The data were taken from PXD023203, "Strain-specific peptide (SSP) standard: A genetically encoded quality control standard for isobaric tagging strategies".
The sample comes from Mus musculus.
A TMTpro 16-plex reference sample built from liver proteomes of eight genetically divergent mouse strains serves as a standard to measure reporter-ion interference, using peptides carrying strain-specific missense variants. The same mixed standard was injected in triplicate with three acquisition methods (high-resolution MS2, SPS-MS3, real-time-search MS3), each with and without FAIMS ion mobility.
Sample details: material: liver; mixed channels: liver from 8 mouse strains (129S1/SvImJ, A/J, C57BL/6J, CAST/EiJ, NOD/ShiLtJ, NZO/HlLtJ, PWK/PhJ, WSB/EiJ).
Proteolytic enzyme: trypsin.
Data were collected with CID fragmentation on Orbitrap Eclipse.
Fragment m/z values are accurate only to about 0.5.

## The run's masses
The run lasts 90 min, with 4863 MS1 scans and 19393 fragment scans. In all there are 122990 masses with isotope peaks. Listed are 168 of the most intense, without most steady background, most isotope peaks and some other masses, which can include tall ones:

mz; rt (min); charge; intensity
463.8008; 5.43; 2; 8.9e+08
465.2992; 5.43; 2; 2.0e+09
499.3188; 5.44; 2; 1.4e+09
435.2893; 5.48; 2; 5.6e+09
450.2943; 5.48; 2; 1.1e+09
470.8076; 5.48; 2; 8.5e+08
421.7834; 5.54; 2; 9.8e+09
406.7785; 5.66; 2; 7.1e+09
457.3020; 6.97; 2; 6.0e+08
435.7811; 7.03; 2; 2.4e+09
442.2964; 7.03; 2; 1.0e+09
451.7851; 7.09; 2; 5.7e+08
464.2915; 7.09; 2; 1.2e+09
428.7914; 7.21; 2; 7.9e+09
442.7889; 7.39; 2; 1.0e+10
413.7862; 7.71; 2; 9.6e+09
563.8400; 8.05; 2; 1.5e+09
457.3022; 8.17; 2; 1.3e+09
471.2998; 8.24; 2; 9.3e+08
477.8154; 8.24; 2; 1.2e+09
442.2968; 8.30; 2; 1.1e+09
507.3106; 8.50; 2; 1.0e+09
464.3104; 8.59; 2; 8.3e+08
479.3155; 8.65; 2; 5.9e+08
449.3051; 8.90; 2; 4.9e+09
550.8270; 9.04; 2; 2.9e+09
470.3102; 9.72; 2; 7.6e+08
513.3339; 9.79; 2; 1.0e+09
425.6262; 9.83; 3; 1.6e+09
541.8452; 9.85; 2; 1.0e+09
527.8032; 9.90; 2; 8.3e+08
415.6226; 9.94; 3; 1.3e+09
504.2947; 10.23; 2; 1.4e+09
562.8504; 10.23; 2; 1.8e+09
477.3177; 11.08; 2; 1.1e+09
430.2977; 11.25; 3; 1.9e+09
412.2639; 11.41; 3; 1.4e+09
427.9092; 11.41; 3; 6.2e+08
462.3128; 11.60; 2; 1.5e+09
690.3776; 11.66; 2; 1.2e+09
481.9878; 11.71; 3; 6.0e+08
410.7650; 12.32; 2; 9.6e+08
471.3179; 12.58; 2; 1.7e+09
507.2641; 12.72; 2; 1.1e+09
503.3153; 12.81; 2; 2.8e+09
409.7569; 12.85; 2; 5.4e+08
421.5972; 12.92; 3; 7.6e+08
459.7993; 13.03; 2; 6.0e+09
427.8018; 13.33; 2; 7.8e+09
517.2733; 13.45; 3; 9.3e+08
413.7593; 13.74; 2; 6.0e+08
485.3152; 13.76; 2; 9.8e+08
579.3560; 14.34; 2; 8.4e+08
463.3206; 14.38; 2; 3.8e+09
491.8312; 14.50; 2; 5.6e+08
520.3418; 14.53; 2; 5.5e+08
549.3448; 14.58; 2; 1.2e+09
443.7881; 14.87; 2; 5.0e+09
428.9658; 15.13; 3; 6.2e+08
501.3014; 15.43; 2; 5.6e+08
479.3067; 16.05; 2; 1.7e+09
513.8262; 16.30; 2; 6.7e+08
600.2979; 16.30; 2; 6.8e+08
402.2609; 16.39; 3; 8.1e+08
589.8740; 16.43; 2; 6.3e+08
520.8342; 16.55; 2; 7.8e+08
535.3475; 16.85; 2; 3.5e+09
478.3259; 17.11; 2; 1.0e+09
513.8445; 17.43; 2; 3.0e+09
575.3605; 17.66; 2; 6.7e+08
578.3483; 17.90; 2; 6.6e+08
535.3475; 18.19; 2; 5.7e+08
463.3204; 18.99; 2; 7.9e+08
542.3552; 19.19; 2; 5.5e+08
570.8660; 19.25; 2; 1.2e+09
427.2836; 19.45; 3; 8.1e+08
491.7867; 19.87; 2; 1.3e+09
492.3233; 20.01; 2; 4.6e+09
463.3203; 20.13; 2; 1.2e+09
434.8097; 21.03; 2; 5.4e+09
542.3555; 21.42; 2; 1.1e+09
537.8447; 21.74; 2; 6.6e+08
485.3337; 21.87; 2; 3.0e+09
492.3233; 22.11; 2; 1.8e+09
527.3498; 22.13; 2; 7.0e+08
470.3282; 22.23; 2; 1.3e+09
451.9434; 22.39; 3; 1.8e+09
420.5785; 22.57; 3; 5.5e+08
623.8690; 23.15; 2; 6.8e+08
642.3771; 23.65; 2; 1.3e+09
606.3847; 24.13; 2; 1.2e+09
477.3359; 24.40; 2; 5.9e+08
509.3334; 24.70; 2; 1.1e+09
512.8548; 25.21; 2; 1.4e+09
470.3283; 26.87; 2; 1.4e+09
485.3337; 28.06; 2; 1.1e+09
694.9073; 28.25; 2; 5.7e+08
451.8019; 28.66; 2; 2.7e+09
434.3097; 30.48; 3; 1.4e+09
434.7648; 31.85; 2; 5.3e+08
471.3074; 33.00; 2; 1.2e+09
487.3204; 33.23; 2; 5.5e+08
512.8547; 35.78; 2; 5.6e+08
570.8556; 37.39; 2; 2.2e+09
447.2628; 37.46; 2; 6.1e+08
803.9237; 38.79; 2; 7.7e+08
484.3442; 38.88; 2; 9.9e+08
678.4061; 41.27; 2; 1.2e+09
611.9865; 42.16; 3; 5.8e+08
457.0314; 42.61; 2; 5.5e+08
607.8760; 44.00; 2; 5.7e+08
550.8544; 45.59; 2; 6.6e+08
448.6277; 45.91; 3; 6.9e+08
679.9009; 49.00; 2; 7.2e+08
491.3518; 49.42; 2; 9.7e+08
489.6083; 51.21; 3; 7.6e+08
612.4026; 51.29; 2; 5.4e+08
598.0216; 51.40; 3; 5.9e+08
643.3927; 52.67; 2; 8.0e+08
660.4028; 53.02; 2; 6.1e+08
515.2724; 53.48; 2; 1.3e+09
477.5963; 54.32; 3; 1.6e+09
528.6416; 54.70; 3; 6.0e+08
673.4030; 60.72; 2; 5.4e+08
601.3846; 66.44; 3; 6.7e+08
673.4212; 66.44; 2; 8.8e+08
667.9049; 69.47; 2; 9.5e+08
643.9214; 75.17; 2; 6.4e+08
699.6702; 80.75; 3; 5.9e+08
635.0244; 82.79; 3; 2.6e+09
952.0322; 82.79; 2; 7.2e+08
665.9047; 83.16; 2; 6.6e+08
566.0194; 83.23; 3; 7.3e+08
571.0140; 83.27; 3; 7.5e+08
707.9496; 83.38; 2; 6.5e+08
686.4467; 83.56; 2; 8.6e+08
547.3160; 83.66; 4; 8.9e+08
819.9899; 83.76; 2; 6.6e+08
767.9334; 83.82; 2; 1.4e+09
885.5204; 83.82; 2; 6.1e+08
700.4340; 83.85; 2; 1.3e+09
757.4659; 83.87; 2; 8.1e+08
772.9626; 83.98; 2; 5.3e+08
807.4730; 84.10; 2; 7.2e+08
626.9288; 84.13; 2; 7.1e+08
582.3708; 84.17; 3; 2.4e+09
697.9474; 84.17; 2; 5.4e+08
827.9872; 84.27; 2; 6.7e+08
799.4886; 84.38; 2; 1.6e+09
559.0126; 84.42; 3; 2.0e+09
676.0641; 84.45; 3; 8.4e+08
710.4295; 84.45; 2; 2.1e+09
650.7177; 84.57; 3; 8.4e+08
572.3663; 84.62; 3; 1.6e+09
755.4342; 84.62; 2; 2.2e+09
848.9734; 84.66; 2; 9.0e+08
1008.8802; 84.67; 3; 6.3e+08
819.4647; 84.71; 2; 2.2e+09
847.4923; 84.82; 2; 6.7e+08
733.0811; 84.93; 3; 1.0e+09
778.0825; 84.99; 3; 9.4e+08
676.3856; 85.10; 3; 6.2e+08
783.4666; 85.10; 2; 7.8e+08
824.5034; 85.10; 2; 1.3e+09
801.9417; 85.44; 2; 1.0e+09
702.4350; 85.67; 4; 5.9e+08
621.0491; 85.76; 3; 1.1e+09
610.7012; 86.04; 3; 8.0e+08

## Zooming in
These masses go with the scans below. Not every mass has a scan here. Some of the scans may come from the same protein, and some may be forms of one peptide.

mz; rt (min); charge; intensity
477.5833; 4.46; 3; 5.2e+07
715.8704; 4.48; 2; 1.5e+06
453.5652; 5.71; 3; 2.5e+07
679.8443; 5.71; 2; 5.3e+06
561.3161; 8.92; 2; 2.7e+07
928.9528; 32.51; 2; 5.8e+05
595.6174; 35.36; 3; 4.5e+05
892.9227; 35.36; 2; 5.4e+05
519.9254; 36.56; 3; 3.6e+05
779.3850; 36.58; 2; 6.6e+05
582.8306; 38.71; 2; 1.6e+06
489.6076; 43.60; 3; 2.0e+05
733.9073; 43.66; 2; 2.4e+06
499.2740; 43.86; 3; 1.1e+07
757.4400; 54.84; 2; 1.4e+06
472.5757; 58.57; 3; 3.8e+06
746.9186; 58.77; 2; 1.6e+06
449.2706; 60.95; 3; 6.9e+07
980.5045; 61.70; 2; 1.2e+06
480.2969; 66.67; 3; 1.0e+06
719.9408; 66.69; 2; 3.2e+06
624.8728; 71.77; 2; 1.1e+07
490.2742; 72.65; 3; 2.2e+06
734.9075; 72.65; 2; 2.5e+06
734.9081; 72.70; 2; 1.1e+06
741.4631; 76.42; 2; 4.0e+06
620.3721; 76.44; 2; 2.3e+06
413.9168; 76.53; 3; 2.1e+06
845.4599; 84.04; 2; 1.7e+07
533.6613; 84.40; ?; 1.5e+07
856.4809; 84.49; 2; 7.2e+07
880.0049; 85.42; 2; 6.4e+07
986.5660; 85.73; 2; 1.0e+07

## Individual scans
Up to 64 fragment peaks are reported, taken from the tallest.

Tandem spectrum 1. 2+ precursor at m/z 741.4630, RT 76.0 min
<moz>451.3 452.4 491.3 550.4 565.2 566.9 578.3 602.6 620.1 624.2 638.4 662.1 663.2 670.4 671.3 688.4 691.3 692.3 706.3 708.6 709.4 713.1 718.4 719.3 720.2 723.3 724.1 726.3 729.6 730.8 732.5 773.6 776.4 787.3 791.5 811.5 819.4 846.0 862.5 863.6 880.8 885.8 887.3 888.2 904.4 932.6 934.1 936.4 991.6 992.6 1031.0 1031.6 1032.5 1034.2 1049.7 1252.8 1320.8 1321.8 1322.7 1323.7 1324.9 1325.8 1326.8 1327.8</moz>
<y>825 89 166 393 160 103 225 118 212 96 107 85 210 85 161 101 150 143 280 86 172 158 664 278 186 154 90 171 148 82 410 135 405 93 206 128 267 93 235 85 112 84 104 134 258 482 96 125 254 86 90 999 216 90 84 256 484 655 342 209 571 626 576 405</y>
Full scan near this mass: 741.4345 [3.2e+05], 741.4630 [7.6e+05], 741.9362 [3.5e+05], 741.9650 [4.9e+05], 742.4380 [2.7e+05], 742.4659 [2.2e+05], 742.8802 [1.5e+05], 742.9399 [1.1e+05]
Assignments: [(451.3, "y1 +K(tmtpro)"), (550.4, "y2 +V"), (791.5, "y4 +QL"), (862.5, "y5 +A"), (691.3, "b4"), (819.4, "b5 +Q"), (932.6, "b6 +L"), (1031.6, "b7 +V"), (732.5, "parent-H2O²⁺"), (452.4, "y1 13C"), (863.6, "y5 13C"), (1032.5, "b7 13C")]
Top candidate: (tmtpro)-ST(fo)VAQLVK(tmtpro)
Assignment confidence: 0.45
Close rivals: (tmtpro)-S(fo)TVAQLVK(tmtpro) (0.45)
The doubt is over which residue is modified.
Source protein: ATP synthase F(1) complex subunit alpha, mitochondrial (Atp5f1a, Q03265)

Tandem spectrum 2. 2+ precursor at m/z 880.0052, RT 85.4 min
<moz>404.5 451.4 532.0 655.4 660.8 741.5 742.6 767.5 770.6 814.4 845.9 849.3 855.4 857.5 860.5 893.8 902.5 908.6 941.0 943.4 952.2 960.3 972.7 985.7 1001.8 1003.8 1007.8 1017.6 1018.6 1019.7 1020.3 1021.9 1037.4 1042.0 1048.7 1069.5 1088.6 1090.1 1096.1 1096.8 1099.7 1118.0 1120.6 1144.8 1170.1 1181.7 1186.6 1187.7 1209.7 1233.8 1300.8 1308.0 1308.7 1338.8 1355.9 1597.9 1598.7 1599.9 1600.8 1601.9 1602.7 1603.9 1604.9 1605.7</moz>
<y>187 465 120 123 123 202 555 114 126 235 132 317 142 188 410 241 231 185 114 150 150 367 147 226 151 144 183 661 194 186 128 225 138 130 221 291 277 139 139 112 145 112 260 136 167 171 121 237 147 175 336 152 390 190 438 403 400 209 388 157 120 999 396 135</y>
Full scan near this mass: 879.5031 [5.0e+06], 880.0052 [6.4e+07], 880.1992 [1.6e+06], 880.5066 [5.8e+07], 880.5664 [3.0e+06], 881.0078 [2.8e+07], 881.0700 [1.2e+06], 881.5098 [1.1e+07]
Assignments: [(742.6, "y7"), (857.5, "y8 +D"), (1099.7, "y10 +EI"), (1355.9, "y12 +QQ"), (404.5, "b1 +(tmtpro)-V"), (902.5, "b5"), (1017.6, "b6 +D"), (1088.6, "b7 +A"), (1187.7, "b8 +V"), (1300.8, "b9 +I"), (1209.7, "y11-H2O"), (1338.8, "y12-NH3"), (1018.6, "b6 13C")]
Top candidate: (tmtpro)-VQQEIDAVIGQVR
Assignment confidence: 0.99
Source protein: Cytochrome P450 2D10 (Cyp2d10, P24456)

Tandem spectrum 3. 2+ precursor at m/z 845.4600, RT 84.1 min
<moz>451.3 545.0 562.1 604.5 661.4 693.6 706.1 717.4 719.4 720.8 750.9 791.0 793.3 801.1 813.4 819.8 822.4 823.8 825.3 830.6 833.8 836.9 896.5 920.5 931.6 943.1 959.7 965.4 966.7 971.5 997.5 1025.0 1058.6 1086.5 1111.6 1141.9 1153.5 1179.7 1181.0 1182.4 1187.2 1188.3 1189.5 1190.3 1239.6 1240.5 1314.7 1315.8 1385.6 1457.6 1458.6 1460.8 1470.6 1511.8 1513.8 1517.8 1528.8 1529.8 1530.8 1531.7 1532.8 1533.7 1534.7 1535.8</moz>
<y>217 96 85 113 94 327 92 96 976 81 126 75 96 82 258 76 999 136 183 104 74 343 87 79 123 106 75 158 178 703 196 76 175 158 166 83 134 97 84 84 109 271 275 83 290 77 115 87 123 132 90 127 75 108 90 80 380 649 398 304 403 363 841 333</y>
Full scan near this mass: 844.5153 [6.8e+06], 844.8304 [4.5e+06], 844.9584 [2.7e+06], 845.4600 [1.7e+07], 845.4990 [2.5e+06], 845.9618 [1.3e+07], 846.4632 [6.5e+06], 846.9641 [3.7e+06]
Assignments: [(451.3, "y1 +K(tmtpro)"), (693.6, "y3 +NQ"), (971.5, "y5 +MF"), (1086.5, "y6 +D"), (1314.7, "y8 +S(fo)L"), (604.5, "b3 +(tmtpro)-AS(fo)L"), (719.4, "b4 +D"), (997.5, "b6 +MF"), (1111.6, "b7 +N"), (1239.6, "b8 +Q"), (836.9, "parent-H2O²⁺"), (1240.5, "b8 13C"), (1315.8, "y8 13C")]
Top candidate: (tmtpro)-AS(fo)LDMFNQK(tmtpro)
Assignment confidence: 0.85
Source protein: Hydroxymethylglutaryl-CoA synthase, mitochondrial (Hmgcs2, P54869)

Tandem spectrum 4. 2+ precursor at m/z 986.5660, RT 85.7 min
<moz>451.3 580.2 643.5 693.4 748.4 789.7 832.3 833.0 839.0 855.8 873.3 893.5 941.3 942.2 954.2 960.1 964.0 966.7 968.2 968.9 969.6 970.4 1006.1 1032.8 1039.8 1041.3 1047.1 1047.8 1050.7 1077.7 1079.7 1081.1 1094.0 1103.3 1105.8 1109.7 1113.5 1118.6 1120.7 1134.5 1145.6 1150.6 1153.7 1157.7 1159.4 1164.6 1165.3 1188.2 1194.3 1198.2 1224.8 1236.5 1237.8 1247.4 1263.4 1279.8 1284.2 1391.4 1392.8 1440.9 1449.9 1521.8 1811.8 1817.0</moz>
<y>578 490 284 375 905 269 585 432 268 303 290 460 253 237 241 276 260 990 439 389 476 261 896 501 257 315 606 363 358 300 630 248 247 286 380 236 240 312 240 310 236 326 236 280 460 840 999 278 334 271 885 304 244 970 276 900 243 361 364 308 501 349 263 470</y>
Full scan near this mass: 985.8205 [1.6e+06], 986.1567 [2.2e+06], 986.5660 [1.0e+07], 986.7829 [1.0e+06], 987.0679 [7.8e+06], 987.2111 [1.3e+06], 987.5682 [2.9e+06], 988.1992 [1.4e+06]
Assignments: [(451.3, "y1 +K(tmtpro)"), (580.2, "y2 +E"), (693.4, "y3 +I"), (893.5, "y5 +AE"), (1153.7, "y7 +FL"), (1224.8, "y8 +A"), (1440.9, "y10 +TD"), (748.4, "b4"), (1079.7, "b7 +AFL"), (1150.6, "b8 +A"), (1279.8, "b9 +E"), (1392.8, "b10 +I"), (1521.8, "b11 +E")]
Top candidate: (tmtpro)-NLTDAFLAEIEK(tmtpro)
Assignment confidence: 0.99
Source protein: Cytochrome P450 2D10 (Cyp2d10, P24456) (or a close relative)

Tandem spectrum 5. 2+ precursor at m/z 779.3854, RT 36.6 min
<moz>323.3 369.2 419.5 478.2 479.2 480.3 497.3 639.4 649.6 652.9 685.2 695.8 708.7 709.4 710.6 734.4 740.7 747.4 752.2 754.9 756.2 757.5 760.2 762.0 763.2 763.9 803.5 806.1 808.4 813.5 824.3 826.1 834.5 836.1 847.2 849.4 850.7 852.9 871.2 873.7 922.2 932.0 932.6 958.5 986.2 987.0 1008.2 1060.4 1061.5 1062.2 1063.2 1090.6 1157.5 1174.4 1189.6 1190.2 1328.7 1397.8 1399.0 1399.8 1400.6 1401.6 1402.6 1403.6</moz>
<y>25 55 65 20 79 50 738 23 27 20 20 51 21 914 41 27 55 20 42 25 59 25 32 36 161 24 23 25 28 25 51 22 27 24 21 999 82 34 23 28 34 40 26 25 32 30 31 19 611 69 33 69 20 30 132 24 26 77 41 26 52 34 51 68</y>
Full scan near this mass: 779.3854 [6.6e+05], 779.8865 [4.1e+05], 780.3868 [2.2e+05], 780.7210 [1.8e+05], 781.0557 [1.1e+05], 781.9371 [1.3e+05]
Assignments: [(369.2, "y3 +PPR"), (497.3, "y4 +Q"), (709.4, "y6 +PD"), (734.4, "b3 +(tmtpro)-NT(fo)W"), (849.4, "b4 +D"), (1061.5, "b6 +PD"), (1189.6, "b7 +Q"), (479.2, "y4-H2O")]
Top candidate: (tmtpro)-NT(fo)WDPDQPPR
Assignment confidence: 0.85
Source protein: Cytochrome P450 2D10 (Cyp2d10, P24456)

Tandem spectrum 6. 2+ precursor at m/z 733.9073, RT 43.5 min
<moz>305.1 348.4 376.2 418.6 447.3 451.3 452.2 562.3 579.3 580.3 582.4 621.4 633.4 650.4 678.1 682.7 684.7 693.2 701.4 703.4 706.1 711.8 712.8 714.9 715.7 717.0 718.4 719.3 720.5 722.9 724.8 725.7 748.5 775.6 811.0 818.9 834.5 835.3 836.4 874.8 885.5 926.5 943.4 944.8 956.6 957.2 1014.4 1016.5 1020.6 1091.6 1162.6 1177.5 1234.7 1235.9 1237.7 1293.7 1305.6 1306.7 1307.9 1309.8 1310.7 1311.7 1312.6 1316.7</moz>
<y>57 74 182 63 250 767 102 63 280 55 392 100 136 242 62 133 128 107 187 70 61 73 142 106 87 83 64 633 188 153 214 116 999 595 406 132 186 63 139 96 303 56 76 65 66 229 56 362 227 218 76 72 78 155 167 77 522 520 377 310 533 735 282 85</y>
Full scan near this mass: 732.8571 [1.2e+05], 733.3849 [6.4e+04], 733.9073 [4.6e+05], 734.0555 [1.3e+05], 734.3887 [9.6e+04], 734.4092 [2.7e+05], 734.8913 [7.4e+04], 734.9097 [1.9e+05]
Assignments: [(451.3, "y1 +K(tmtpro)"), (582.4, "y2 +M"), (719.3, "y3 +H"), (834.5, "y4 +D"), (1020.6, "y5 +W"), (1091.6, "y6 +A"), (376.2, "b1 +(tmtpro)-A"), (447.3, "b2 +A"), (633.4, "b3 +W"), (748.5, "b4 +D"), (885.5, "b5 +H"), (1016.5, "b6 +M"), (701.4, "y3-H2O"), (348.4, "a1"), (724.8, "parent-H2O²⁺"), (452.2, "y1 13C"), (720.5, "y3 13C"), (835.3, "y4 13C")]
Top candidate: (tmtpro)-AAWDHMK(tmtpro)
Assignment confidence: 0.99
Source protein: Peroxisomal multifunctional enzyme type 2 (Hsd17b4, P51660)

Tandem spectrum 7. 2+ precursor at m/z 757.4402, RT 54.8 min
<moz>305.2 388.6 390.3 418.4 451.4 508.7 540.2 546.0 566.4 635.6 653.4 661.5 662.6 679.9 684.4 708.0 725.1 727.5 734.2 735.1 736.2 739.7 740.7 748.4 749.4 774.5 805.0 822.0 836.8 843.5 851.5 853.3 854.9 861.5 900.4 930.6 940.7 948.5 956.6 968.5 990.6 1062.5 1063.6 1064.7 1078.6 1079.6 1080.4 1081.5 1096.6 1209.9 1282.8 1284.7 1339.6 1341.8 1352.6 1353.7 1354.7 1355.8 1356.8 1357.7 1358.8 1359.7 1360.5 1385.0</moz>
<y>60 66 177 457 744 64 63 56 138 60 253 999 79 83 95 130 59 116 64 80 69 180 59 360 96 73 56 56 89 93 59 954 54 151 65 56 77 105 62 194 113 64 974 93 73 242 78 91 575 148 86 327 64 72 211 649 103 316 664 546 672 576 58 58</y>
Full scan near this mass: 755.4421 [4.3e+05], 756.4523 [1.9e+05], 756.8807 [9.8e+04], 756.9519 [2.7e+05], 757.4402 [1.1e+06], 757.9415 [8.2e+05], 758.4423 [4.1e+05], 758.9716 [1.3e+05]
Assignments: [(451.4, "y1 +K(tmtpro)"), (566.4, "y2 +D"), (653.4, "y3 +S"), (968.5, "y6 +DSL"), (1096.6, "y7 +Q"), (418.4, "b1 +(tmtpro)-I"), (661.5, "b3 +QD"), (861.5, "b5 +SL"), (948.5, "b6 +S"), (1063.6, "b7 +D"), (1078.6, "y7-H2O"), (1079.6, "y7-NH3"), (843.5, "b5-H2O"), (930.6, "b6-H2O"), (390.3, "a1"), (662.6, "b3 13C"), (1064.7, "b7 13C"), (1080.4, "y7-NH3 13C")]
Top candidate: (tmtpro)-IQDSLSDK(tmtpro)
Assignment confidence: 0.90

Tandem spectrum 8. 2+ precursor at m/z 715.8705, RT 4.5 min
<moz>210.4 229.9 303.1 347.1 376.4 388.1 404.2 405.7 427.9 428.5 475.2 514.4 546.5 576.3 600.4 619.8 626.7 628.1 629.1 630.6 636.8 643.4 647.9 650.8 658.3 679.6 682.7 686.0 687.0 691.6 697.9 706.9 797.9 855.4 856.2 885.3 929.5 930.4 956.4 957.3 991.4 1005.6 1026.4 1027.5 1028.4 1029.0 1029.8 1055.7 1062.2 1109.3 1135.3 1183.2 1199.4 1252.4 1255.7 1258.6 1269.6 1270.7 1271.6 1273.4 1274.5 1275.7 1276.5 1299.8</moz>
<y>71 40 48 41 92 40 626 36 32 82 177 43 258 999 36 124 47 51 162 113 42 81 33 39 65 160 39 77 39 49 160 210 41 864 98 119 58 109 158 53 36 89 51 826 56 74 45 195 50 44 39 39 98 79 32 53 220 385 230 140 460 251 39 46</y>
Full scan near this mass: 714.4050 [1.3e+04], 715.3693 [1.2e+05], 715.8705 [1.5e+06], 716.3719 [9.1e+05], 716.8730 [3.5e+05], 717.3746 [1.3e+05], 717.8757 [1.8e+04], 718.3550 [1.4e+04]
Assignments: [(303.1, "y2 +QR"), (404.2, "y3 +T"), (576.3, "y5 +GD"), (885.3, "y8 +HGD"), (956.4, "y9 +A"), (376.4, "b1 +(tmtpro)-A"), (475.2, "b2 +V"), (546.5, "b3 +A"), (855.4, "b6 +HGD"), (428.5, "b6²⁺"), (1027.5, "b8 +GD"), (629.1, "b10²⁺ +TQ"), (706.9, "parent-H2O²⁺"), (856.2, "b6 13C"), (957.3, "y9 13C"), (1028.4, "b8 13C")]
Top candidate: (tmtpro)-AVAHGDGDTQR
Assignment confidence: 0.99
Source protein: Fatty acid synthase (Fasn, P19096)

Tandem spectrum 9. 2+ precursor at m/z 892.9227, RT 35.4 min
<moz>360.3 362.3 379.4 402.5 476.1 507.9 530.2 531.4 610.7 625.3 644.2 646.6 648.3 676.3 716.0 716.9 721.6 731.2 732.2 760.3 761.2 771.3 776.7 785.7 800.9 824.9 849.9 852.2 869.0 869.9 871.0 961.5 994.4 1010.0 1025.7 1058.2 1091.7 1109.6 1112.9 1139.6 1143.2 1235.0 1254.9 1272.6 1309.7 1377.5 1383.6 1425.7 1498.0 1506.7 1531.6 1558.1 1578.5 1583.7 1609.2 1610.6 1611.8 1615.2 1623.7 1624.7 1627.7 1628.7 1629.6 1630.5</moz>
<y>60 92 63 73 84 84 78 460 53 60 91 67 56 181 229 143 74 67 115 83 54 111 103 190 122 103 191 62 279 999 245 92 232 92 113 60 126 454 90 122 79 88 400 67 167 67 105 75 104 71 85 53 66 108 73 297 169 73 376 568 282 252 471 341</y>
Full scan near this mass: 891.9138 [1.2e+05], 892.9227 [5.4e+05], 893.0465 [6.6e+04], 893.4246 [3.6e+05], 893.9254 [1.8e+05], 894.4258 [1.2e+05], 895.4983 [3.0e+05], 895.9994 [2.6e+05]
Assignments: [(402.5, "y3 +NLR"), (531.4, "y4 +E"), (760.3, "y6 +ND"), (994.4, "y8 +SF"), (1109.6, "y9 +S(fo)"), (1309.7, "y11 +AE"), (362.3, "b1 +(tmtpro)-G"), (476.1, "b2 +N"), (676.3, "b4 +AE"), (1025.7, "b7 +S(fo)SF"), (1139.6, "b8 +N"), (1254.9, "b9 +D"), (1383.6, "b10 +E"), (1610.6, "b12 +NL"), (648.3, "a4"), (1611.8, "b12 13C")]
Top candidate: (tmtpro)-GNAES(fo)SFNDENLR
Assignment confidence: 0.85
Close rivals: (tmtpro)-GNAESS(fo)FNDENLR (0.05)
The doubt is over which residue is modified.
Source protein: Cytochrome P450 2D10 (Cyp2d10, P24456)

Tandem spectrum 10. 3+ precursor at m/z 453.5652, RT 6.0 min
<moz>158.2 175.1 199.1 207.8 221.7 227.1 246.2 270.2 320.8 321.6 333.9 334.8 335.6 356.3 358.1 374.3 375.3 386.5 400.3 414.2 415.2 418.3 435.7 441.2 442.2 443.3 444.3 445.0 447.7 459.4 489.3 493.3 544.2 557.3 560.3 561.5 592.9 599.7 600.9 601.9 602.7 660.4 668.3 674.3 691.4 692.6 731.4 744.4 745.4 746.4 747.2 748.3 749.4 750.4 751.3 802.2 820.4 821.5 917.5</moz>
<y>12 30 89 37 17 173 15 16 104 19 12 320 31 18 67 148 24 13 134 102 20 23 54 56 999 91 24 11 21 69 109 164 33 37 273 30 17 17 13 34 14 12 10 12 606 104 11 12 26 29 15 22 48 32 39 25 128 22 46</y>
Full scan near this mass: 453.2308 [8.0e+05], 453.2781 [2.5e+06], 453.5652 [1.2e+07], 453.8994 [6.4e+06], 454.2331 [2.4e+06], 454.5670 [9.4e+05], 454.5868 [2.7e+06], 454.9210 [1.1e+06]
Assignments: [(175.1, "y1 +R"), (374.3, "y3 +QA"), (489.3, "y4 +D"), (560.3, "y5 +A"), (691.4, "y6 +M"), (820.4, "y7 +E"), (917.5, "y8 +P"), (459.4, "y8²⁺"), (442.2, "b1 +(tmtpro)-H"), (334.8, "b3²⁺ +PE"), (400.3, "b4²⁺ +M"), (493.3, "b6²⁺ +AD"), (557.3, "b7²⁺ +Q"), (414.2, "a1"), (375.3, "y3 13C"), (443.3, "b1 13C"), (561.5, "y5 13C"), (692.6, "y6 13C"), (821.5, "y7 13C")]
Top candidate: (tmtpro)-HPEMADQAR
Assignment confidence: 0.99
Source protein: Cytochrome P450 2D10 (Cyp2d10, P24456) (or a close relative)

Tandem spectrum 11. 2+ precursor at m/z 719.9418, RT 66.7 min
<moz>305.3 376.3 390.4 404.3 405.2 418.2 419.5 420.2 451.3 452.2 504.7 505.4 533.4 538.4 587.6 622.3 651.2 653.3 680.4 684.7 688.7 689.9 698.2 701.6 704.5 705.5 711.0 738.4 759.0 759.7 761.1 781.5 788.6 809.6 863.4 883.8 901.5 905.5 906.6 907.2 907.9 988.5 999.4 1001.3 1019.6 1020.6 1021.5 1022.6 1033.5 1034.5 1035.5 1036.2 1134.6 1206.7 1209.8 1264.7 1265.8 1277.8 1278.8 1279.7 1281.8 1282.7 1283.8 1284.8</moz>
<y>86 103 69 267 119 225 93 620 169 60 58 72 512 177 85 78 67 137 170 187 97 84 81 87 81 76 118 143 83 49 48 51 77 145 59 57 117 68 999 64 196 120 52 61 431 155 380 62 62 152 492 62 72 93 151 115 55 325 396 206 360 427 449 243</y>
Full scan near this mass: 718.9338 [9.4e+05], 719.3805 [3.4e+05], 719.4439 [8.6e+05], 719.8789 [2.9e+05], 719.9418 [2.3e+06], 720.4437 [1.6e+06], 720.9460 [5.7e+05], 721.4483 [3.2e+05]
Assignments: [(451.3, "y1 +K(tmtpro)"), (538.4, "y2 +S"), (738.4, "y4 +SL"), (809.6, "y5 +A"), (906.6, "y6 +P"), (1019.6, "y7 +I"), (420.2, "b1 +(tmtpro)-D"), (533.4, "b2 +I"), (701.6, "b4 +PA"), (788.6, "b5 +S"), (901.5, "b6 +L"), (988.5, "b7 +S"), (505.4, "a2"), (711.0, "parent-H2O²⁺"), (452.2, "y1 13C"), (1020.6, "y7 13C")]
Top candidate: (tmtpro)-DIPASLSK(tmtpro)
Assignment confidence: 0.99
Source protein: Cytochrome P450 2C44 (Cyp2c23, E9Q5K4)

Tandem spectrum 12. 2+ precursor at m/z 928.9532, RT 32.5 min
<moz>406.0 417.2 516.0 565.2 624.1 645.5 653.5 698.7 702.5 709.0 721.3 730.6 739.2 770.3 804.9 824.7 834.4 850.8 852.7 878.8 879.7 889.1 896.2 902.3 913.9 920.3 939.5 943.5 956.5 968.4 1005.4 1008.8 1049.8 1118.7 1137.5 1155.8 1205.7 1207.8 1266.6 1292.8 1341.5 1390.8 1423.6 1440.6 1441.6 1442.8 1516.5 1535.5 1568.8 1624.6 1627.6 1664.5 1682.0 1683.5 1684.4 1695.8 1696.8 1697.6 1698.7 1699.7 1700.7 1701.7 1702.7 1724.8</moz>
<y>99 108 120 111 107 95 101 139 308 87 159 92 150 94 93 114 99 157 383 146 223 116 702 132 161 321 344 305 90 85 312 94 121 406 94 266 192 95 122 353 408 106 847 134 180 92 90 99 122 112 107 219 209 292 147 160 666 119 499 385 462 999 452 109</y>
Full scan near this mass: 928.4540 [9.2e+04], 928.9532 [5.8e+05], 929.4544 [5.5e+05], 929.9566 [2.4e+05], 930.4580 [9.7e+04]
Assignments: [(417.2, "y3 +QNR"), (645.5, "y5 +EV"), (702.5, "y6 +G"), (1005.4, "y9 +SSE"), (1118.7, "y10 +L"), (1205.7, "y11 +S"), (1292.8, "y12 +S"), (1423.6, "y13 +M"), (565.2, "b2 +(tmtpro)-EM"), (852.7, "b5 +SSL"), (939.5, "b6 +S"), (1155.8, "b8 +SE"), (1341.5, "b10 +GE"), (1440.6, "b11 +V"), (1568.8, "b12 +Q"), (721.3, "b4-H2O"), (834.4, "b5-H2O"), (1137.5, "b8-H2O"), (824.7, "a5"), (920.3, "parent-H2O²⁺")]
Top candidate: (tmtpro)-EMSSLSSEGEVQNR
Assignment confidence: 0.99
Source protein: ATP-binding cassette sub-family C member 3 (Abcc3, B2RX12)

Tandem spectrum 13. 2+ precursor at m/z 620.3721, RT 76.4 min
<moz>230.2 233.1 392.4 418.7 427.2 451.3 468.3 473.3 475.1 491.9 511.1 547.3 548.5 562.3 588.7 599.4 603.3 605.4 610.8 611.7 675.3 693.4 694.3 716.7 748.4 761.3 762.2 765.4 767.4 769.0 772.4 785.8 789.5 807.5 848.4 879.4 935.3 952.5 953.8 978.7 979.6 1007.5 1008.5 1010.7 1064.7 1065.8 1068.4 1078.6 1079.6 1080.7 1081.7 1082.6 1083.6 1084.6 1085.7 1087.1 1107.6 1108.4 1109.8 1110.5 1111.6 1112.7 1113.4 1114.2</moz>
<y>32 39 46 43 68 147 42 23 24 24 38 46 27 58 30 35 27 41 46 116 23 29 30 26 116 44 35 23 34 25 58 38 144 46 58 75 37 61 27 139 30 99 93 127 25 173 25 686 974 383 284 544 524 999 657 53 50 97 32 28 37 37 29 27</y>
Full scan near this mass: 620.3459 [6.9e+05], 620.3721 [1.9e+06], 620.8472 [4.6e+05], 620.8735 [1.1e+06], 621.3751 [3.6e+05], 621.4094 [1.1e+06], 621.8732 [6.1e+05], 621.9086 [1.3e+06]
Assignments: [(451.3, "y3 +YIR"), (765.4, "y6 +SLN"), (562.3, "b3 +(tmtpro)-GLS"), (675.3, "b4 +L"), (789.5, "b5 +N"), (952.5, "b6 +Y"), (1065.8, "b7 +I"), (748.4, "y6-NH3"), (772.4, "b5-NH3")]
Top candidate: (tmtpro)-GLSLNYIR
Assignment confidence: 0.90
Source protein: Solute carrier family 25 member 16 (Slc25a16, Q8C0K5)

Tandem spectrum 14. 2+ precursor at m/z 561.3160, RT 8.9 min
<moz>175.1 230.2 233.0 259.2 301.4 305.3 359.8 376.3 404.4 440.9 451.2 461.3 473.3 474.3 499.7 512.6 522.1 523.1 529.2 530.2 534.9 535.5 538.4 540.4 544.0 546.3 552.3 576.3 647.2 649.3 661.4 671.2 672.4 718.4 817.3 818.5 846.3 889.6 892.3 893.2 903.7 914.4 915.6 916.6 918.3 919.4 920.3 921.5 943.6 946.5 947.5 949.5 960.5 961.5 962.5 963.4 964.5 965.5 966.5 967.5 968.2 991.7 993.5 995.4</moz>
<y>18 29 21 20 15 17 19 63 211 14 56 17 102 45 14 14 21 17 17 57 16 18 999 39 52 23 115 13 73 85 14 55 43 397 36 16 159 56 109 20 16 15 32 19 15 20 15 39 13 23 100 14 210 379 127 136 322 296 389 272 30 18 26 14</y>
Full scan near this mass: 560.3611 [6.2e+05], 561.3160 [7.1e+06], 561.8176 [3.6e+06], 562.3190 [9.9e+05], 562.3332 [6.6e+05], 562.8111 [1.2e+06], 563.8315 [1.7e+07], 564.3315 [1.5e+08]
Assignments: [(546.3, "y5"), (718.4, "y7 +GS(fo)"), (647.2, "b4"), (846.3, "b6 +AQ"), (947.5, "b7 +T"), (259.2, "y2-NH3"), (376.3, "a1"), (404.4, "b1 or y3"), (552.3, "parent-H2O²⁺")]
Top candidate: (tmtpro)-VGS(fo)AAQTR
Assignment confidence: 0.90
Source protein: ATP synthase F(1) complex subunit alpha, mitochondrial (Atp5f1a, Q03265)

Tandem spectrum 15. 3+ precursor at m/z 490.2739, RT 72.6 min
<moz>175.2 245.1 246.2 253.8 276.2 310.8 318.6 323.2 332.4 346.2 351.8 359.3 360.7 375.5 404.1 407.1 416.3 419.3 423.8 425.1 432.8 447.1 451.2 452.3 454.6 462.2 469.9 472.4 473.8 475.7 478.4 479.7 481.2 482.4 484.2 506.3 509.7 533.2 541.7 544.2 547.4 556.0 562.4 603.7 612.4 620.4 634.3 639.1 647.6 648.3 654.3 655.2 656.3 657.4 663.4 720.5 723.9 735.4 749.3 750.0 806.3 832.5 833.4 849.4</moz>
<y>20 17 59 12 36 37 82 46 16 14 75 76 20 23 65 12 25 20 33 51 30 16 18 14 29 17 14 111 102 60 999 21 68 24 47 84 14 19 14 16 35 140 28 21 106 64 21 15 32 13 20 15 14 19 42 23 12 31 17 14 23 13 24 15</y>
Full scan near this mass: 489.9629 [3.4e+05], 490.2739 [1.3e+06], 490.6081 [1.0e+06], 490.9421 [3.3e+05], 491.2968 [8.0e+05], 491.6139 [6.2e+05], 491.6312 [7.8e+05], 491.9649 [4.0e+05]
Assignments: [(175.2, "y1 +R"), (246.2, "y2 +A"), (359.3, "y3 +L"), (506.3, "y4 +F"), (620.4, "y5 +N"), (310.8, "y5²⁺"), (562.4, "b3 +(tmtpro)-LGS"), (663.4, "b4 +T"), (720.5, "b5 +G"), (556.0, "b8²⁺ +ENF"), (612.4, "b9²⁺ +L"), (473.8, "b7-H2O²⁺ or b7-NH3²⁺")]
Top candidate: (tmtpro)-LGSTGENFLAR
Assignment confidence: 0.99
Source protein: Alpha-methylacyl-CoA racemase (Amacr, O09174)

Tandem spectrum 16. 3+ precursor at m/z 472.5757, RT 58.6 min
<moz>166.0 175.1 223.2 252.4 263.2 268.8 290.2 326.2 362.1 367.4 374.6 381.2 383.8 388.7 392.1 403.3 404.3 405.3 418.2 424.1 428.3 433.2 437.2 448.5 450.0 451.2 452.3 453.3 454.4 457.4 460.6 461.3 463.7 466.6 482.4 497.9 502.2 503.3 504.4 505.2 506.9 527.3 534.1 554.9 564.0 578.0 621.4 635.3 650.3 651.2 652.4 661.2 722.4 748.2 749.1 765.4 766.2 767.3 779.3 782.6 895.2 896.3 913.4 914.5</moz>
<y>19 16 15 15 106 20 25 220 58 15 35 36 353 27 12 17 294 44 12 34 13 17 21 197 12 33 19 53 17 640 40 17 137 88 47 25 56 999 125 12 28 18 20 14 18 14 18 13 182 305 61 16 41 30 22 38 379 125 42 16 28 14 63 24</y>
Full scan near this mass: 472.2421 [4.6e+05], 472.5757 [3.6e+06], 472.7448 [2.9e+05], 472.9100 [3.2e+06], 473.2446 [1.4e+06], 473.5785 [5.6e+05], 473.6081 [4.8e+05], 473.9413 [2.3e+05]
Assignments: [(290.2, "y2 +DR"), (453.3, "y3 +Y"), (651.2, "y5 +DT(-h2o)"), (326.2, "y5²⁺"), (766.2, "y6 +D"), (383.8, "y6²⁺"), (913.4, "y7 +F"), (457.4, "y7²⁺"), (506.9, "y8²⁺ +V"), (404.3, "b1 +(tmtpro)-V"), (503.3, "b2 +V"), (650.3, "b3 +F"), (765.4, "b4 +D"), (482.4, "b6²⁺ +DT(-h2o)"), (448.5, "y7-H2O²⁺"), (466.6, "parent-H2O³⁺"), (405.3, "b1 13C"), (454.4, "y3 13C"), (504.4, "b2 13C"), (652.4, "y5 13C"), (767.3, "y6 13C"), (914.5, "y7 13C")]
Top candidate: (tmtpro)-VVFDDT(-h2o)YDR
Assignment confidence: 0.65
Close rivals: (tmtpro)-VVFDD(-h2o)TYDR (0.20)
The doubt is over which residue is modified.
Source protein: Carbonic anhydrase 3 (Ca3, P16015)

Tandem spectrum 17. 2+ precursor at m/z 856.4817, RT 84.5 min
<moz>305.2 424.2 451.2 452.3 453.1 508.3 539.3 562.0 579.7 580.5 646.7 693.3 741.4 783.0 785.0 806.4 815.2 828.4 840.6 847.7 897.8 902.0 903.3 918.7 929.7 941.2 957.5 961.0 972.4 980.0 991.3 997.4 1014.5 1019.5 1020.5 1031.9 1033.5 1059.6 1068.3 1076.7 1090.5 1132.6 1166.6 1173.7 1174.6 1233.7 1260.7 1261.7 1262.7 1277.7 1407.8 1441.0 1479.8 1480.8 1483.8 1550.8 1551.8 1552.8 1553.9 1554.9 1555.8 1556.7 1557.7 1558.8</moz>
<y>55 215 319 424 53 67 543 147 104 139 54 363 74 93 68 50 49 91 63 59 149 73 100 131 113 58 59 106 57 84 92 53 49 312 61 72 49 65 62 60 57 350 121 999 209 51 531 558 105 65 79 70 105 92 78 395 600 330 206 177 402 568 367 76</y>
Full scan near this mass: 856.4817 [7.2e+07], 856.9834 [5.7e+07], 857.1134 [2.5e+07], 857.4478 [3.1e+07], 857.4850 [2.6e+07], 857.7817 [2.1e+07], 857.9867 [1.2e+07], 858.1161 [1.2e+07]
Assignments: [(451.2, "y1 +K(tmtpro)"), (580.5, "y2 +E"), (1076.7, "y6"), (1173.7, "y7 +P"), (1260.7, "y8 +S"), (452.3, "b1 +(tmtpro)-F"), (539.3, "b2 +S"), (1132.6, "b7"), (1261.7, "b8 +E"), (1059.6, "y6-NH3"), (424.2, "a1"), (828.4, "a5"), (1233.7, "a8"), (693.3, "y3 or b4"), (1019.5, "y5 or b6"), (847.7, "parent-H2O²⁺"), (453.1, "b1 13C"), (1174.6, "y7 13C"), (1262.7, "b8 13C")]
Top candidate: (tmtpro)-FSPGYYLEK(tmtpro)
Assignment confidence: 0.99
Source protein: UDP-glucuronosyltransferase (Ugt2b36, Q3UEP4)

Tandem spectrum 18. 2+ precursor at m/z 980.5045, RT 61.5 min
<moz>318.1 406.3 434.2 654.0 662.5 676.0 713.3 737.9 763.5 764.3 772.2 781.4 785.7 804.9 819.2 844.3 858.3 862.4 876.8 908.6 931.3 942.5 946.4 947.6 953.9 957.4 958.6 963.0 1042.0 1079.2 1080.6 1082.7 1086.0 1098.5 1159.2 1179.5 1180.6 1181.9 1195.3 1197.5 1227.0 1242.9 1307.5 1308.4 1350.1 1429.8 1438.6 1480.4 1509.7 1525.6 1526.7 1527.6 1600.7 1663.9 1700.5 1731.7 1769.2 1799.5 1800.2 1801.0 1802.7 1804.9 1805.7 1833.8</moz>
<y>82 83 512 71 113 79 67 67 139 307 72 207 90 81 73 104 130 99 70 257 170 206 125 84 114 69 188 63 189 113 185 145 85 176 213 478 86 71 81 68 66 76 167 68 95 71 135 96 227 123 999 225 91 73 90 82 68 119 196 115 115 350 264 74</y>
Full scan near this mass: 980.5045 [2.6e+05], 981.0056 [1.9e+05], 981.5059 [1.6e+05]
Assignments: [(781.4, "y4"), (1098.5, "y7 +SS(fo)D"), (1197.5, "y8 +V"), (1429.8, "y10 +MT"), (1526.7, "y11 +P"), (764.3, "y11²⁺"), (434.2, "b1 +(tmtpro)-E"), (662.5, "b3 +PM"), (862.4, "b5 +TV"), (1179.5, "b8 +SS(fo)D"), (1307.5, "b9 +Q"), (1438.6, "b10 +M"), (1509.7, "b11 +A"), (844.3, "b5-H2O"), (406.3, "a1"), (763.5, "b4 or y4-H2O"), (1308.4, "b9 13C"), (1527.6, "y11 13C")]
Top candidate: (tmtpro)-EPMTVSS(fo)DQMAK(tmtpro)
Assignment confidence: 0.70
Close rivals: (tmtpro)-EPMTVS(fo)SDQMAK(tmtpro) (0.15)
The doubt is over which residue is modified.
Source protein: Carbonic anhydrase 3 (Ca3, P16015)

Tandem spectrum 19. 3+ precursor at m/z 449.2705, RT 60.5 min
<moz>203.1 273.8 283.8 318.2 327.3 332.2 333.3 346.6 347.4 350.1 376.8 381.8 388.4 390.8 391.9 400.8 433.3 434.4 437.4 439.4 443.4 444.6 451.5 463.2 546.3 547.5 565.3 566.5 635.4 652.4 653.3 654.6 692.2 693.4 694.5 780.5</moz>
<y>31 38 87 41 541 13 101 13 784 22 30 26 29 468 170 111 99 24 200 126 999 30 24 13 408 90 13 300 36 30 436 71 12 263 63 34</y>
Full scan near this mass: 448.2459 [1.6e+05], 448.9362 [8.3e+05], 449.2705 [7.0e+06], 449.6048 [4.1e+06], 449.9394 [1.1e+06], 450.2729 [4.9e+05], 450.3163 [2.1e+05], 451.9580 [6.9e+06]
Assignments: [(451.5, "y1 +K(tmtpro)"), (566.5, "y2 +D"), (283.8, "y2²⁺"), (653.3, "y3 +S"), (327.3, "y3²⁺"), (565.3, "b2 +(tmtpro)-FI"), (693.4, "b4 +AG"), (347.4, "b4²⁺"), (780.5, "b5 +S"), (390.8, "b5²⁺"), (433.3, "y1-H2O"), (635.4, "y3-H2O"), (381.8, "b5-H2O²⁺"), (439.4, "b6-H2O²⁺ or y6-NH3²⁺"), (443.4, "parent-H2O³⁺"), (694.5, "b4 13C")]
Top candidate: (tmtpro)-FIAGSDK(tmtpro)
Assignment confidence: 0.85
Source protein: Cilia- and flagella-associated protein 57 (Cfap57, Q9D180)

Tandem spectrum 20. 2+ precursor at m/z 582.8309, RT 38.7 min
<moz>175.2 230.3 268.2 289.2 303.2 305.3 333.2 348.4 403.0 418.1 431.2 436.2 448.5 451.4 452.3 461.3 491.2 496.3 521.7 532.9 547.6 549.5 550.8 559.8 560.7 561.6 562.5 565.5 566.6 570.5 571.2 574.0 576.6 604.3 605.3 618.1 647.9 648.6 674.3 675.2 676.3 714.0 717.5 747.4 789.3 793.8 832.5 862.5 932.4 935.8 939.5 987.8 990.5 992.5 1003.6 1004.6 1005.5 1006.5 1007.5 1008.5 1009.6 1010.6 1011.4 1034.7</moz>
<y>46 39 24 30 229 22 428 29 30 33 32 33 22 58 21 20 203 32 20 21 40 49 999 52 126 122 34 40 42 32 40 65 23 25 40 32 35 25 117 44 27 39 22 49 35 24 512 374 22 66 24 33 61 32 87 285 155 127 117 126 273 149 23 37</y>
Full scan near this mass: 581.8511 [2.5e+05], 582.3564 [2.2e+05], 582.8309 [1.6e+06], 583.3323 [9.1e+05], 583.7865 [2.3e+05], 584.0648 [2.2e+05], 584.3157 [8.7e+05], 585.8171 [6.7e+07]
Assignments: [(175.2, "y1 +R"), (333.2, "y3 +TG"), (674.3, "y6 +LID"), (789.3, "y7 +D"), (491.2, "b2 +(tmtpro)-AD"), (604.3, "b3 +L"), (717.5, "b4 +I"), (832.5, "b5 +D"), (990.5, "b7 +TG"), (431.2, "y4-NH3"), (348.4, "a1"), (675.2, "y6 13C")]
Top candidate: (tmtpro)-ADLIDTGR
Assignment confidence: 0.99
Source protein: Macrophage scavenger receptor types I and II (Msr1, Q3U2C3)

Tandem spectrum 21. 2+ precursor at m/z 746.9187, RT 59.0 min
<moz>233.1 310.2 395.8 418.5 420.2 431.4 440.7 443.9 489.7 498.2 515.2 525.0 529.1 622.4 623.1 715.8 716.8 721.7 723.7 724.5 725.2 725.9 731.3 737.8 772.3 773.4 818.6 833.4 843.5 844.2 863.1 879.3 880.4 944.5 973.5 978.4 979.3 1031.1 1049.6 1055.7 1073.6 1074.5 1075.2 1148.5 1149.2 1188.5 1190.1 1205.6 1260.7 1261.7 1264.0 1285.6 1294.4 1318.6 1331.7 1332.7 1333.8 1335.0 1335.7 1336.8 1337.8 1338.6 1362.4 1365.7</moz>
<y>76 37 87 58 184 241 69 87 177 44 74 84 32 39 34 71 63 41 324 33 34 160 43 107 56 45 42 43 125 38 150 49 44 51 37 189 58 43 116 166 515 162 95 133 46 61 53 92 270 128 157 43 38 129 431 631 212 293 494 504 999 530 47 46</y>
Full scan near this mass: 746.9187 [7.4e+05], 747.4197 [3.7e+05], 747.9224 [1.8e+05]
Assignments: [(515.2, "y5"), (772.3, "y8 +SAV"), (843.5, "y9 +A"), (944.5, "y10 +T"), (1073.6, "y11 +T(fo)"), (420.2, "b1 +(tmtpro)-D"), (879.3, "b6"), (978.4, "b7 +V"), (1049.6, "b8 +A"), (1148.5, "b9 +V"), (1205.6, "b10 +G"), (1318.6, "b11 +L"), (498.2, "y5-NH3"), (622.4, "a3"), (737.8, "parent-H2O²⁺"), (979.3, "b7 13C"), (1074.5, "y11 13C")]
Top candidate: (tmtpro)-DT(fo)TASAVAVGLR
Assignment confidence: 0.80
Close rivals: (tmtpro)-DTT(fo)ASAVAVGLR (0.05)
The doubt is over which residue is modified.
Source protein: Trifunctional enzyme subunit alpha, mitochondrial (Hadha, Q8BMS1)

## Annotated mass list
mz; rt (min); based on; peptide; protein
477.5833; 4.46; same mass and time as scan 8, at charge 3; (tmtpro)-AVAHGDGDTQR; Fasn
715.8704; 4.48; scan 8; (tmtpro)-AVAHGDGDTQR; Fasn
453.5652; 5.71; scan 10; (tmtpro)-HPEMADQAR; Cyp2d10 (or a close relative)
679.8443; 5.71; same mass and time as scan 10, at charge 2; (tmtpro)-HPEMADQAR; Cyp2d10 (or a close relative)
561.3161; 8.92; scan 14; (tmtpro)-VGS(fo)AAQTR; Atp5f1a
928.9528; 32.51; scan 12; (tmtpro)-EMSSLSSEGEVQNR; Abcc3
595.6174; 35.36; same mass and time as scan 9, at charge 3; (tmtpro)-GNAES(fo)SFNDENLR (site uncertain); Cyp2d10
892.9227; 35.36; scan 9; (tmtpro)-GNAES(fo)SFNDENLR (site uncertain); Cyp2d10
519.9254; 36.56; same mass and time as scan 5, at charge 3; (tmtpro)-NT(fo)WDPDQPPR; Cyp2d10
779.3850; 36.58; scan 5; (tmtpro)-NT(fo)WDPDQPPR; Cyp2d10
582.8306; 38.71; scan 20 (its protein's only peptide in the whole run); (tmtpro)-ADLIDTGR; Msr1 (rests on one peptide)
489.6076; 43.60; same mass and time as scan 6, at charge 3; (tmtpro)-AAWDHMK(tmtpro); Hsd17b4
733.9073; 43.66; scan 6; (tmtpro)-AAWDHMK(tmtpro); Hsd17b4
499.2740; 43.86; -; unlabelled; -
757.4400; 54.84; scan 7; (tmtpro)-IQDSLSDK(tmtpro); -
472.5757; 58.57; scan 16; (tmtpro)-VVFDDT(-h2o)YDR (site uncertain); Ca3
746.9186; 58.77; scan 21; (tmtpro)-DT(fo)TASAVAVGLR (site uncertain); Hadha
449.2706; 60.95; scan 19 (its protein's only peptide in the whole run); (tmtpro)-FIAGSDK(tmtpro); Cfap57 (rests on one peptide)
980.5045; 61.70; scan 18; (tmtpro)-EPMTVSS(fo)DQMAK(tmtpro) (site uncertain); Ca3
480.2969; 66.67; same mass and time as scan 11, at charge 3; (tmtpro)-DIPASLSK(tmtpro); Cyp2c23
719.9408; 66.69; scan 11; (tmtpro)-DIPASLSK(tmtpro); Cyp2c23
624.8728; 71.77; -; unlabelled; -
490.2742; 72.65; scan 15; (tmtpro)-LGSTGENFLAR; Amacr
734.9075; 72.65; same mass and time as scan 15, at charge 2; (tmtpro)-LGSTGENFLAR; Amacr
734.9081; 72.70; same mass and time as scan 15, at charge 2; (tmtpro)-LGSTGENFLAR; Amacr
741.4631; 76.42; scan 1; (tmtpro)-ST(fo)VAQLVK(tmtpro) (site uncertain); Atp5f1a
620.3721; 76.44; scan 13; (tmtpro)-GLSLNYIR; Slc25a16
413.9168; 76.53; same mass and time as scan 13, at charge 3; (tmtpro)-GLSLNYIR; Slc25a16
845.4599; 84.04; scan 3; (tmtpro)-AS(fo)LDMFNQK(tmtpro); Hmgcs2
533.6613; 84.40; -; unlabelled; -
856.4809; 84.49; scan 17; (tmtpro)-FSPGYYLEK(tmtpro); Ugt2b36
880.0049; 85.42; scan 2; (tmtpro)-VQQEIDAVIGQVR; Cyp2d10
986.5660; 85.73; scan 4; (tmtpro)-NLTDAFLAEIEK(tmtpro); Cyp2d10 (or a close relative)

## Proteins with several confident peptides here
- Scans 1 and 14: 2 peptides of ATP synthase F(1) complex subunit alpha, mitochondrial (Atp5f1a, Q03265). These scans cover residues 254-261 and 417-424 of its 553 residues.
- Scans 2, 4, 5, 9 and 10: 5 peptides of Cytochrome P450 2D10 (Cyp2d10, P24456). These scans cover residues 263-284, 287-299 and 334-355 of its 504 residues. 2 of the peptides could also come from a close relative.
- Scans 16 and 18: 2 peptides of Carbonic anhydrase 3 (Ca3, P16015). These scans cover residues 68-76 and 213-224 of its 260 residues.